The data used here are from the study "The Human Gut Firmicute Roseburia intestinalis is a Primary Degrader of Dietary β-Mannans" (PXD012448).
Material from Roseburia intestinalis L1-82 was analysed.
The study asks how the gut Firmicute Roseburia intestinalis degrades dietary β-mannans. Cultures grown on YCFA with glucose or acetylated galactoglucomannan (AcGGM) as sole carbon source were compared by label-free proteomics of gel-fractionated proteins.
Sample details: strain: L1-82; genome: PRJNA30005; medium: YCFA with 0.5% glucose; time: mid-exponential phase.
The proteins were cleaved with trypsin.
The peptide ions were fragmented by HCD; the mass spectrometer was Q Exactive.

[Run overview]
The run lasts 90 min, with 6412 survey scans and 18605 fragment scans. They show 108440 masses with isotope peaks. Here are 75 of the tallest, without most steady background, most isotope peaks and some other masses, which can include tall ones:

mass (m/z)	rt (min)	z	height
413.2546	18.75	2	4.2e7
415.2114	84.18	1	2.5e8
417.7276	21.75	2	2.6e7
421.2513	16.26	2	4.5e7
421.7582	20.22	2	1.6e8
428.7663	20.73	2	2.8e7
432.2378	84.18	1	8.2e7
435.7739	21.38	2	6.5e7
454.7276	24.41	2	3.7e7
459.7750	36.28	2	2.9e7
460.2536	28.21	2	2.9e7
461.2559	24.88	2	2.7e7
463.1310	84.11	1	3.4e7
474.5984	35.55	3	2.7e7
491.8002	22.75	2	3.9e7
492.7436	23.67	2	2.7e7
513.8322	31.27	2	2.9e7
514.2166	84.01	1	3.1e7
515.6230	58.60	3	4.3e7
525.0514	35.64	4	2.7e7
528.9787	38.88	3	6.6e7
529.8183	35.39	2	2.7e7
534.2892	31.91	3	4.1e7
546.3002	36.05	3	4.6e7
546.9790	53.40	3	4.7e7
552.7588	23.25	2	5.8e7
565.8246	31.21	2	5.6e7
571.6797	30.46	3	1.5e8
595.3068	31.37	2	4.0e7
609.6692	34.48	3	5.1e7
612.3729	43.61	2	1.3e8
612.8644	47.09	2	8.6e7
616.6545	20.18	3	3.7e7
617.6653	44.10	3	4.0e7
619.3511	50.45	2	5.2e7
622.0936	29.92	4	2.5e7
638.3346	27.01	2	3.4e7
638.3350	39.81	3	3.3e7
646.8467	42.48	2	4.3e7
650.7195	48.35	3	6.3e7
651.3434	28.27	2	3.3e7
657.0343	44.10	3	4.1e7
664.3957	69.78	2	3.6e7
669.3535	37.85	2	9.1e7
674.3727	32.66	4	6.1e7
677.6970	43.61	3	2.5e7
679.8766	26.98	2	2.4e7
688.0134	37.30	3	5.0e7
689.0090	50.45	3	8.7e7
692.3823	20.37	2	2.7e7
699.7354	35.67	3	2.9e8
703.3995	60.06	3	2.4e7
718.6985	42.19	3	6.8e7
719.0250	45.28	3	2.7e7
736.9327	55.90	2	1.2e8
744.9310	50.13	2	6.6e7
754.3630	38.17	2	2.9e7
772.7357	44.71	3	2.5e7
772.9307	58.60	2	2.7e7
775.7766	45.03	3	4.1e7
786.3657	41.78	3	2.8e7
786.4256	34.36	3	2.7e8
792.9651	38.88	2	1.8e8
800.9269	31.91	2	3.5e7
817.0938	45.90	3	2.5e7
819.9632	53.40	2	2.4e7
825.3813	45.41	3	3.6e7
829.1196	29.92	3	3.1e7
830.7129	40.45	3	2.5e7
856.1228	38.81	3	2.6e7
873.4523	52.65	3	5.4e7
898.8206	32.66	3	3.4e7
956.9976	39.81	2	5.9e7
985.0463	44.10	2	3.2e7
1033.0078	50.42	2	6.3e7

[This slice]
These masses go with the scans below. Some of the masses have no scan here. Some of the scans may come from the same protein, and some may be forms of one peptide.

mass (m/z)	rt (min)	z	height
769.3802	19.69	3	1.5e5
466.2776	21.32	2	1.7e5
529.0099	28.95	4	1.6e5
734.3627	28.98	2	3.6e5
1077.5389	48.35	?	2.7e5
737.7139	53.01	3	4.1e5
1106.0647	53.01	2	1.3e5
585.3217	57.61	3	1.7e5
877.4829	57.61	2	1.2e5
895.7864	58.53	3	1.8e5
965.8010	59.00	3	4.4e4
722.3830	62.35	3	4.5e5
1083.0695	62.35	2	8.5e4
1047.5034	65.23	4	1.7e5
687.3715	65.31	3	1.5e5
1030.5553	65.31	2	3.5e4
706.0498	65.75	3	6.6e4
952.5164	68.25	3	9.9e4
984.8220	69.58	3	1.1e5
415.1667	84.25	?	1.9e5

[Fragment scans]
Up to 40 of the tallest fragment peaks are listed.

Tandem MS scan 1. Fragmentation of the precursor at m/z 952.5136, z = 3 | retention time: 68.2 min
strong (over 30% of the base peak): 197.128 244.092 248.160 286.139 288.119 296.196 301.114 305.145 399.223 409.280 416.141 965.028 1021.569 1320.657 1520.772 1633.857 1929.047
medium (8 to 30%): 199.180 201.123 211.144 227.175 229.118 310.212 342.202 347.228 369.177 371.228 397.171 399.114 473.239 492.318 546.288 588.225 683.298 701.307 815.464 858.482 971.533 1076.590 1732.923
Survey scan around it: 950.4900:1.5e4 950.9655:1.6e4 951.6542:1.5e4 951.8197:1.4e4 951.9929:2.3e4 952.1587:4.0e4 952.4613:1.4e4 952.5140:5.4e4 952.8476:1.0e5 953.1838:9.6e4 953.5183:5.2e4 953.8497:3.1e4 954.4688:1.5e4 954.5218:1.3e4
Candidate sequences:
1. TADQGDLIIPVVITVYADRSFSFVTK: fairly confident
Matched peaks:
197.128 internal PV
199.180 internal LI-CO
201.123 internal TV
211.144 internal IP
227.175 internal LI
229.118 internal DL
244.092 internal DQ
248.160 y2
286.139 internal GDL
288.119 b3
296.196 internal PVV
301.114 internal DQG
310.212 internal IPV
342.202 internal DLI
347.228 y3
399.223 internal GDLI
409.280 internal IPVV
416.141 internal DQGD
588.225 b6
683.298 b7-H2O
701.307 b7
965.028 y17 2+
971.533 y8
1021.569 y18 2+
1320.657 y11
1520.772 y13
1633.857 y14
1732.923 y15
1929.047 y17

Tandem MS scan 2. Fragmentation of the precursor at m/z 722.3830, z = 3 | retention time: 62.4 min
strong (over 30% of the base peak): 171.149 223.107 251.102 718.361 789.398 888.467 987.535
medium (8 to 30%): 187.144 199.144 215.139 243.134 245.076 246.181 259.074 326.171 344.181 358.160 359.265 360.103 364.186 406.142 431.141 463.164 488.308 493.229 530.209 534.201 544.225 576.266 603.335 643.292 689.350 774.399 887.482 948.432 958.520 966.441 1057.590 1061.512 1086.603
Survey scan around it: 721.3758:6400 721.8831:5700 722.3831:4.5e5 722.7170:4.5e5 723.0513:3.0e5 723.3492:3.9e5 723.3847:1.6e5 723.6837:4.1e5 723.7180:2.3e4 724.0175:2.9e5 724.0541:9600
Candidate sequences:
1. SYLETIGDSIVVVADDEIVK: confident
Matched peaks:
171.149 internal VV-CO
187.144 internal TI-CO
199.144 internal VV
215.139 internal TI
223.107 a2
243.134 internal LE
245.076 internal DE
246.181 y2
251.102 b2
326.171 internal LET-H2O
344.181 internal LET
358.160 internal DEI
359.265 y3
360.103 internal DDE
364.186 b3
431.141 internal ADDE
488.308 y4
493.229 b4
576.266 b5-H2O
603.335 y5
689.350 b6-H2O
718.361 y6
789.398 y7
888.467 y8
948.432 b9-H2O
966.441 b9
987.535 y9
1061.512 b10-H2O
1086.603 y10

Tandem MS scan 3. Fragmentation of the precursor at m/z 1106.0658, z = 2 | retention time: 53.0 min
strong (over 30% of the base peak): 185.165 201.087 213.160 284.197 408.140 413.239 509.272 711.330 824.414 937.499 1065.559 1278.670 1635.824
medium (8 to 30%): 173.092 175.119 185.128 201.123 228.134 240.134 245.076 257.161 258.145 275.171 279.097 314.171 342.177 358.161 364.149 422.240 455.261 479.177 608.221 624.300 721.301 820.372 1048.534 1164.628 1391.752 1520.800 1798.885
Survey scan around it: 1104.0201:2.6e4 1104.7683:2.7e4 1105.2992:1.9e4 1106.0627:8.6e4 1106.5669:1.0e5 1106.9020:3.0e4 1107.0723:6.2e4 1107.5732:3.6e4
Candidate sequences:
1. VIAEYDEINVQILSDSFQK: confident
Matched peaks:
173.092 internal AE-CO
185.128 internal IA
185.165 a2
201.087 internal AE
201.123 internal LS
213.160 b2
228.134 internal IN
245.076 internal DE
257.161 y2-H2O
258.145 y2-NH3
275.171 y2
279.097 internal YD
284.197 b3
314.171 internal IAE
342.177 internal NVQ
358.161 internal DEI
364.149 internal AEY
408.140 internal EYD
413.239 b4
422.240 y3
455.261 internal INVQ
479.177 internal AEYD
509.272 y4
624.300 y5
711.330 y6
820.372 b7
824.414 y7
937.499 y8
1048.534 y9-NH3
1065.559 y9
1164.628 y10
1278.670 y11
1391.752 y12
1520.800 y13
1635.824 y14
1798.885 y15

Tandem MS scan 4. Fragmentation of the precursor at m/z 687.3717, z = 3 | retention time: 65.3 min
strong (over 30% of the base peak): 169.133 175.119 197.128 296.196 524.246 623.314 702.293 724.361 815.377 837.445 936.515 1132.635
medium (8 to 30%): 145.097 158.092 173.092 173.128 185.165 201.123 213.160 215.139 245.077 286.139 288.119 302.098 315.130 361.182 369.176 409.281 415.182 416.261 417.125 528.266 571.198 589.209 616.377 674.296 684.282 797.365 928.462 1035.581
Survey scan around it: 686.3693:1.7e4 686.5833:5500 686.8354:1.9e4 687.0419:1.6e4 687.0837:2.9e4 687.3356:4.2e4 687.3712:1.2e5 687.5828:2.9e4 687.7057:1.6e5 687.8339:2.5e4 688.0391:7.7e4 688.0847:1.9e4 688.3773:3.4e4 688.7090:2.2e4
Candidate sequences:
1. TADQ[+0.9840]GDLIIPVVITVYADR: fairly confident
Matched peaks:
145.097 a2
158.092 y1-NH3
169.133 internal PV-CO
173.092 b2
173.128 internal TV-CO
175.119 y1
185.165 internal VI-CO
197.128 internal PV
201.123 internal TV
213.160 internal VI
215.139 internal IT
245.077 internal DQ[+0.9840]
286.139 internal GDL
288.119 b3
296.196 internal PVV
302.098 internal DQ[+0.9840]G
361.182 y3
409.281 internal IPVV
415.182 internal Q[+0.9840]GDL
417.125 internal DQ[+0.9840]GD
524.246 y4
571.198 b6-H2O
589.209 b6
623.314 y5
674.296 a7
684.282 b7-H2O
702.293 b7
724.361 y6
797.365 b8-H2O
815.377 b8
837.445 y7
928.462 b9
936.515 y8
1035.581 y9
1132.635 y10

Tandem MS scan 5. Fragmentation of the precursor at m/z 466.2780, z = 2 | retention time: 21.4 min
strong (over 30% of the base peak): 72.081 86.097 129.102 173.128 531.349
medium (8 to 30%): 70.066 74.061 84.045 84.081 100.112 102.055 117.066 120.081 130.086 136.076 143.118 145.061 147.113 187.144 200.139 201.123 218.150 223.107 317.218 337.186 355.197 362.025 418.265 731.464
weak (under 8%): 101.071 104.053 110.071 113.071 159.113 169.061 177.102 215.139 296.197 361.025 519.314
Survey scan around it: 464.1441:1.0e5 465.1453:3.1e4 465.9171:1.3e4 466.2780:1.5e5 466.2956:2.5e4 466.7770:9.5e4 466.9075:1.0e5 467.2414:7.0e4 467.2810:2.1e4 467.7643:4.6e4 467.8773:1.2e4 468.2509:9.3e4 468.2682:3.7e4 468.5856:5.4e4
Candidate sequences:
1. EGTILTVAK: confident
Matched peaks:
72.081 imm. V
74.061 imm. T
84.045 imm. E-H2O
84.081 imm. K-NH3
86.097 imm. L/I
102.055 a1
129.102 y1-H2O
130.086 y1-NH3
147.113 y1
169.061 b2-H2O
187.144 internal TI-CO
200.139 y2-H2O
201.123 y2-NH3
215.139 internal TI
218.150 y2
317.218 y3
418.265 y4
531.349 y5

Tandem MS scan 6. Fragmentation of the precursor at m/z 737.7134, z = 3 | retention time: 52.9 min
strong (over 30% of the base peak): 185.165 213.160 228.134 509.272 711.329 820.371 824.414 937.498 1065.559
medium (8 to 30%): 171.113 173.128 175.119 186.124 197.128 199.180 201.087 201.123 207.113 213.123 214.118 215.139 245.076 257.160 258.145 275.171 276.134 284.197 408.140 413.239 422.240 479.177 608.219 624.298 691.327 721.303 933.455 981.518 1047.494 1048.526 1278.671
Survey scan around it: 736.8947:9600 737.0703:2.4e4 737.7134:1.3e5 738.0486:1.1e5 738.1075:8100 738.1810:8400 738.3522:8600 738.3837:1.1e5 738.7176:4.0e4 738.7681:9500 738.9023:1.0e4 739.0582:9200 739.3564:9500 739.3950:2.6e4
Same neutral mass as scan 3, in a different charge state and at about the same time. The peaks in common include that scan's y3, y4, y5, y6, y7, y8, y9 and y11.
Candidate sequences:
1. VIAEYDEINVQILSDSFQK: confident
Matched peaks:
173.128 internal LS-CO
185.165 a2
186.124 internal NV-CO
201.087 internal AE
201.123 internal LS
213.160 b2
214.118 internal NV
228.134 internal IN
245.076 internal DE
257.160 y2-H2O
258.145 y2-NH3
275.171 y2
276.134 internal FQ
284.197 b3
408.140 internal EYD
413.239 b4
422.240 y3
479.177 internal AEYD
509.272 y4
624.298 y5
691.327 b6
711.329 y6
820.371 b7
824.414 y7
933.455 b8
937.498 y8
1047.494 b9
1048.526 y9-NH3
1065.559 y9
1278.671 y11

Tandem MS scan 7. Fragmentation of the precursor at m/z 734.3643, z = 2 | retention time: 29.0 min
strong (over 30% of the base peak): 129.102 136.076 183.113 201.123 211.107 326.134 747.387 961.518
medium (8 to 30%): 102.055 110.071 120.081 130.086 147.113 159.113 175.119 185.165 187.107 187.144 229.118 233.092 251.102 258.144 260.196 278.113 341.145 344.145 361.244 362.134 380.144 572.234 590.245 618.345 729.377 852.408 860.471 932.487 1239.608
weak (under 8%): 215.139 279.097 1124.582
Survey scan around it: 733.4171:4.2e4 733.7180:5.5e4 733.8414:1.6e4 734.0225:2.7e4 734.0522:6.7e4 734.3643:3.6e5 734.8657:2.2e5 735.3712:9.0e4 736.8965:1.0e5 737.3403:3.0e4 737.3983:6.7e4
Candidate sequences:
1. EVDYTIEGAETIK: confident
Matched peaks:
102.055 a1
129.102 y1-H2O
130.086 y1-NH3
136.076 imm. Y
147.113 y1
187.144 internal TI-CO
201.123 a2
211.107 b2-H2O
215.139 internal TI
229.118 b2
251.102 internal DY-CO
260.196 y2
279.097 internal DY
326.134 b3-H2O
344.145 b3
361.244 y3
362.134 internal DYT-H2O
380.144 internal DYT
590.245 b5-H2O
618.345 y6
729.377 y7-H2O
747.387 y7
860.471 y8
961.518 y9
1124.582 y10
1239.608 y11

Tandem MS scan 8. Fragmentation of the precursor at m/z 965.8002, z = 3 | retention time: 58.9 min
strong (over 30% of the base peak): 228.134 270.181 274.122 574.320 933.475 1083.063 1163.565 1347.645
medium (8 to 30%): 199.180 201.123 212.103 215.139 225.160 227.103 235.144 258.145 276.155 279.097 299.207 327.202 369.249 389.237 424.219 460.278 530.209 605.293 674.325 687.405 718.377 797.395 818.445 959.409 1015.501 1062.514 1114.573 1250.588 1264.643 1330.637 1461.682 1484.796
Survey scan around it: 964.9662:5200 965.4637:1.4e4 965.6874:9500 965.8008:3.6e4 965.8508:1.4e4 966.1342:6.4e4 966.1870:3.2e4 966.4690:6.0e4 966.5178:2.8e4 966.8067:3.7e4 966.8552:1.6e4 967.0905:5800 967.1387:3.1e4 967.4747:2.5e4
Candidate sequences:
1. GLGVDYIIEGGQTMNPSTEDMLNAIEK: confident
Matched peaks:
212.103 internal NP
228.134 b3
258.145 y2-H2O
270.181 internal LGV
276.155 y2
279.097 internal DY
299.207 a4
327.202 b4
389.237 y3
424.219 b5-H2O
460.278 y4
530.209 internal PSTED
574.320 y5
605.293 b6
674.325 y12 2+
687.405 y6
718.377 b7
818.445 y7
933.475 y8
1062.514 y9
1163.565 y10
1250.588 y11
1347.645 y12
1461.682 y13

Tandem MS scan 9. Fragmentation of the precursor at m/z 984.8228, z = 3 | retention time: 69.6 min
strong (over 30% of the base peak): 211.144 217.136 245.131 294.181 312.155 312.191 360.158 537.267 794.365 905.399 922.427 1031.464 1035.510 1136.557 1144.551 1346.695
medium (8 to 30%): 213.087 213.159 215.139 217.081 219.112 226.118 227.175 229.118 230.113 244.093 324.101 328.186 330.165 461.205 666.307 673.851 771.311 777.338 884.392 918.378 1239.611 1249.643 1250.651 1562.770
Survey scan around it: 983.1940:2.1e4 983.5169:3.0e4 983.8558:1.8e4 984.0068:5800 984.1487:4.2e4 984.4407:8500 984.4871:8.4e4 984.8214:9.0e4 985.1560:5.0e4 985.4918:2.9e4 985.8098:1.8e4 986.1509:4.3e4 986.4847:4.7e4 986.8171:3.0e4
Candidate sequences:
1. FAYC[+57.0215]TQFLIMLDTPITLQQENEFK with an M+2 precursor: confident
Matched peaks:
211.144 internal PI
215.139 internal IT
217.081 internal DT
217.136 internal IM-CO
219.112 b2
227.175 internal LI
229.118 internal LD
230.113 internal TQ
244.093 internal EN
245.131 internal IM
294.181 y2
312.155 internal LDT-H2O
312.191 internal TPI
324.101 internal YC[+57.0215]
330.165 internal LDT
360.158 internal MLD
461.205 internal MLDT
537.267 y4
666.307 y5
673.851 y11 2+
771.311 b6
777.338 y6-NH3
794.365 y6
905.399 y7-NH3
918.378 b7
922.427 y7
1031.464 b8
1035.510 y8
1136.557 y9
1144.551 b9
1249.643 y10
1250.651 y10 13C
1346.695 y11
1562.770 y13

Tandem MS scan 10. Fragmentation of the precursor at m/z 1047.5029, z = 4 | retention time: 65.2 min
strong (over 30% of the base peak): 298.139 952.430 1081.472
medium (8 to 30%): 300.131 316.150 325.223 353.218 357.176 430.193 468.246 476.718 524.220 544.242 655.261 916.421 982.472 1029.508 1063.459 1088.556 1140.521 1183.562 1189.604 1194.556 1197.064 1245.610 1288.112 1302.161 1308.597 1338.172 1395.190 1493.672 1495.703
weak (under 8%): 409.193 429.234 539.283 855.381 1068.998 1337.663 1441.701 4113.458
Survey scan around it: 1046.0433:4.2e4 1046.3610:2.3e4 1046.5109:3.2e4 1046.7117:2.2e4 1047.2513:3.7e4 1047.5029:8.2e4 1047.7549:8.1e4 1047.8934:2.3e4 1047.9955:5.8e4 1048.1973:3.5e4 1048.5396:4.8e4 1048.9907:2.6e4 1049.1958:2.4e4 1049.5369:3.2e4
Candidate sequences:
1. DTVIDDKEIKQDDFMGIGDSGILSVGQNLEPTVMDMMK with an M+2 precursor: fairly confident
Matched peaks:
298.139 b3-H2O
300.131 internal GQN
316.150 b3
357.176 internal NLE
409.193 y3
429.234 b4
476.718 y8 2+
524.220 y4
544.242 internal PTVMD
655.261 y5
855.381 y7
916.421 b8
952.430 y8
982.472 b17 2+
1029.508 b9
1063.459 y9-H2O
1081.472 y9
1140.521 b21 2+
1194.556 y10
1197.064 b22 2+
1288.112 b24-H2O 2+
1308.597 y11
1493.672 y13

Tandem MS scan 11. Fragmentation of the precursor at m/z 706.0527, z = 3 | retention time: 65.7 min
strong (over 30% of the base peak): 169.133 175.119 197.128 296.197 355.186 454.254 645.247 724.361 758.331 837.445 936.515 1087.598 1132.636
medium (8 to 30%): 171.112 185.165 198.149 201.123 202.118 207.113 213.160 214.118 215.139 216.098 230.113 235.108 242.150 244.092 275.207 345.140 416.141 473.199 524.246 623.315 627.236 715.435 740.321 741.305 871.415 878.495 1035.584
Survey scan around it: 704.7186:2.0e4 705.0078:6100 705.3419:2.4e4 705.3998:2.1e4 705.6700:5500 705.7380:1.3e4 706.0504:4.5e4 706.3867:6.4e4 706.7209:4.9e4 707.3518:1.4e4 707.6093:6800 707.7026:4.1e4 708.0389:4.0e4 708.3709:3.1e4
Compared with scan 4, the neutral mass is about 56.04 Da heavier. The peaks in common include scan 4's y1, y4, y5, y6, y7, y8, y9 and y10. Shifted by that mass: that scan's b6 to 645.247, b7 to 758.331, b8 to 871.415.
Candidate sequences:
1. [+57.0215]-TADQGDLIIPVVITVYADR: leaning
Matched peaks:
169.133 internal PV-CO
175.119 y1
185.165 internal VI-CO
197.128 internal PV
201.123 internal TV
202.118 a2
207.113 internal YA-CO
213.160 internal VI
215.139 internal IT
216.098 internal DQ-CO
230.113 b2
235.108 internal YA
244.092 internal DQ
296.197 internal PVV
345.140 b3
416.141 internal DQGD
473.199 b4
524.246 y4
623.315 y5
627.236 b6-H2O
645.247 b6
724.361 y6
740.321 b7-H2O
741.305 b7-NH3
758.331 b7
837.445 y7
871.415 b8
936.515 y8
1035.584 y9
1132.636 y10

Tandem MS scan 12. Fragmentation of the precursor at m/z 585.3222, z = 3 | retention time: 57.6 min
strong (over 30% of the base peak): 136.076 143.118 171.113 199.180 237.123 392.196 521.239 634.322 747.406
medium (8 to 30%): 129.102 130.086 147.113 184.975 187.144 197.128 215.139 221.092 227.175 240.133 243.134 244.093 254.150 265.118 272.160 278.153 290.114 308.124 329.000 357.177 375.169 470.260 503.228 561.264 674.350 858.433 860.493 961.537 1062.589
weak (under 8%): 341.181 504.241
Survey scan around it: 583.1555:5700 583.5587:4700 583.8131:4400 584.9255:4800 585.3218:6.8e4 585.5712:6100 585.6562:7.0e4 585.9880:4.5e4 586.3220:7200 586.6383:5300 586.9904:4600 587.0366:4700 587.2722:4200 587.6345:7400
Candidate sequences:
1. GLTYGSLTTIIIENMK: confident
Matched peaks:
129.102 y1-H2O
130.086 y1-NH3
136.076 imm. Y
143.118 a2
147.113 y1
171.113 b2
187.144 internal LT-CO
197.128 internal LT-H2O
199.180 internal II-CO
215.139 internal LT
221.092 internal YG
227.175 internal II
237.123 internal TY-CO
243.134 internal IE
244.093 internal EN
254.150 b3-H2O
265.118 internal TY
272.160 b3
278.153 y2
290.114 internal YGS-H2O
308.124 internal YGS
357.177 internal IEN
375.169 y3-NH3
392.196 y3
470.260 internal IIEN
503.228 y4-H2O
521.239 y4
561.264 b6-H2O
634.322 y5
674.350 b7-H2O
747.406 y6
860.493 y7
961.537 y8
1062.589 y9

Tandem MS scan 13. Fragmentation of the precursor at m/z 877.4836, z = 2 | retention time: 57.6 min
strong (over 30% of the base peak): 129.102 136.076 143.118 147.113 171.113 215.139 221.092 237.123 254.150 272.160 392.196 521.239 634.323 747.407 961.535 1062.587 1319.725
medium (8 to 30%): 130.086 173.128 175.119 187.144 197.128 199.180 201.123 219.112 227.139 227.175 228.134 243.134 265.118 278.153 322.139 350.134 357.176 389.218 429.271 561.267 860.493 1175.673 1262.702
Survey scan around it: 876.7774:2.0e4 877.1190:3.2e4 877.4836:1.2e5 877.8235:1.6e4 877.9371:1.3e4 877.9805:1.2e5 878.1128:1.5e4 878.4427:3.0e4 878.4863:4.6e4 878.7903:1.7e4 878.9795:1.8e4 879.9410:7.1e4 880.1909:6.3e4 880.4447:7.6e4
Same neutral mass as scan 12, at another charge and at about the same time. Recurring here: scan 12's y2, y3, y4, y5, y6, y7, y8 and y9.
Candidate sequences:
1. GLTYGSLTTIIIENMK: fairly confident
Matched peaks:
129.102 y1-H2O
130.086 y1-NH3
136.076 imm. Y
143.118 a2
147.113 y1
171.113 b2
173.128 internal SL-CO
187.144 internal LT-CO
197.128 internal LT-H2O
199.180 internal II-CO
201.123 internal SL
215.139 internal LT
221.092 internal YG
227.175 internal II
237.123 internal TY-CO
243.134 internal IE
254.150 b3-H2O
265.118 internal TY
272.160 b3
278.153 y2
322.139 internal TYG
357.176 internal IEN
392.196 y3
429.271 internal LTTI
521.239 y4
561.267 b6-H2O
634.323 y5
747.407 y6
860.493 y7
961.535 y8
1062.587 y9
1175.673 y10
1262.702 y11
1319.725 y12

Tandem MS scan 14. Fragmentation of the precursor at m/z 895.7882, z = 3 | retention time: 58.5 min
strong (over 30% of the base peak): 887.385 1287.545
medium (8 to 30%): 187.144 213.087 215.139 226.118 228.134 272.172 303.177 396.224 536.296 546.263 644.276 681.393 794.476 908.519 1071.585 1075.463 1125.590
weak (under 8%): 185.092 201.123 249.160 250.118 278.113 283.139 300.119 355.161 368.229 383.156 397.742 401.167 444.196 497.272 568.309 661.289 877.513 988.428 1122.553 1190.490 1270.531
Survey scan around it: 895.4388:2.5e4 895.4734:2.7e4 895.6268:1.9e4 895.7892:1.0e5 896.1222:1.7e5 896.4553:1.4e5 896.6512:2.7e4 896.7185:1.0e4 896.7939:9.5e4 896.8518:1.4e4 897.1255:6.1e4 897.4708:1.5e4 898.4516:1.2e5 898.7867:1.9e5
Candidate sequences:
1. TIPQGITALINYIPDSTPEDNEQR: fairly confident
Matched peaks:
185.092 internal PD-CO
187.144 a2
213.087 internal PD
215.139 b2
226.118 internal PQ
228.134 internal IN
250.118 internal NY-CO
278.113 internal NY
283.139 internal PQG
300.119 internal PDS
303.177 y2
396.224 internal IPQG
401.167 internal PDST
444.196 y7 2+
497.272 b5
546.263 y4
568.309 internal PQGITA
644.276 y11 2+
661.289 y5
877.513 b9-H2O
887.385 y7
988.428 y8
1075.463 y9
1190.490 y10
1287.545 y11

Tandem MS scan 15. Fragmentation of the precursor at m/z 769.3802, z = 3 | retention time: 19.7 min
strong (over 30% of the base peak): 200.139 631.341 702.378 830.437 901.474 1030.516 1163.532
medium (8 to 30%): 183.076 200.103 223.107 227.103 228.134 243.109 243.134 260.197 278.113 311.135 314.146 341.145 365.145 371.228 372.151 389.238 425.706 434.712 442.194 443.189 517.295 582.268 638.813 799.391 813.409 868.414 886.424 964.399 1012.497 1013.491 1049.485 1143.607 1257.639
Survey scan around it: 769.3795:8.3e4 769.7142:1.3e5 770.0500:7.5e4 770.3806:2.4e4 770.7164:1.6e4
Candidate sequences:
1. KAPENTGTSYNIEAQANQEIK: confident
Matched peaks:
200.103 internal AQ
200.139 b2
227.103 internal PE
228.134 internal NI
243.109 internal NQ
243.134 internal IE
260.197 y2
278.113 internal YN
314.146 internal QAN
341.145 internal PEN
365.145 internal SYN
371.228 y3-H2O
372.151 internal NQE
389.238 y3
434.712 b9-H2O 2+
442.194 internal PENT
443.189 internal ANQE
517.295 y4
582.268 b11 2+
631.341 y5
638.813 b12 2+
702.378 y6
799.391 b8
813.409 y7-NH3
830.437 y7
868.414 b9-H2O
886.424 b9
901.474 y8
1012.497 y9-H2O
1013.491 y9-NH3
1030.516 y9
1049.485 b10
1143.607 y10
1163.532 b11
1257.639 y11

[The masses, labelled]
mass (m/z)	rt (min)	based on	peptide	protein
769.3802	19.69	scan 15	KAPENTGTSYNIEAQANQEIK	DAK2 domain fusion protein YloV (C7G7M6)
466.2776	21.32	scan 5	EGTILTVAK	DAK2 domain fusion protein YloV (C7G7M6)
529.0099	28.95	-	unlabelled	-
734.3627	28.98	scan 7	EVDYTIEGAETIK	DAK2 domain fusion protein YloV (C7G7M6)
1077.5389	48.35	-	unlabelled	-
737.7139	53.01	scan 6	VIAEYDEINVQILSDSFQK	DAK2 domain fusion protein YloV (C7G7M6)
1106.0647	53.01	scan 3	VIAEYDEINVQILSDSFQK	DAK2 domain fusion protein YloV (C7G7M6)
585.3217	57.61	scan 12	GLTYGSLTTIIIENMK	DAK2 domain fusion protein YloV (C7G7M6)
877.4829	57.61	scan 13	GLTYGSLTTIIIENMK	DAK2 domain fusion protein YloV (C7G7M6)
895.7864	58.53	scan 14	TIPQGITALINYIPDSTPEDNEQR	DAK2 domain fusion protein YloV (C7G7M6)
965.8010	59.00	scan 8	GLGVDYIIEGGQTMNPSTEDMLNAIEK	DAK2 domain fusion protein YloV (C7G7M6)
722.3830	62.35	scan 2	SYLETIGDSIVVVADDEIVK	DAK2 domain fusion protein YloV (C7G7M6)
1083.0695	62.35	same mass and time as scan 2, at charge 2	SYLETIGDSIVVVADDEIVK	DAK2 domain fusion protein YloV (C7G7M6)
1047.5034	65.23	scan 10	DTVIDDKEIKQDDFMGIGDSGILSVGQNLEPTVMDMMK with an M+2 precursor	DAK2 domain fusion protein YloV (C7G7M6)
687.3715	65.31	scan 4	TADQ[+0.9840]GDLIIPVVITVYADR	rplK
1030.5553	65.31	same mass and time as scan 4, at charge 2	TADQ[+0.9840]GDLIIPVVITVYADR	rplK
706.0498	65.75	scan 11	[+57.0215]-TADQGDLIIPVVITVYADR (uncertain)	rplK, if the peptide is right
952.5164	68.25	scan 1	TADQGDLIIPVVITVYADRSFSFVTK	rplK
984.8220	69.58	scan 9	FAYC[+57.0215]TQFLIMLDTPITLQQENEFK with an M+2 precursor	DAK2 domain fusion protein YloV (C7G7M6)
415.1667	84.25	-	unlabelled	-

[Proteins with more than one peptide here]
- Scans 1 and 4: 2 peptides of Large ribosomal subunit protein uL11 (rplK, C7G6S6). These scans cover residues 46-71 of its 141 residues. Scan 11 may belong here too.
- Scans 2, 3, 5, 6, 7, 8, 9, 10, 12, 13, 14 and 15: 10 peptides of DAK2 domain fusion protein YloV (RIL182_01854, C7G7M6). These scans cover residues 98-116, 130-138, 207-284, 299-314, 366-392, 430-453 and 472-509 of its 565 residues.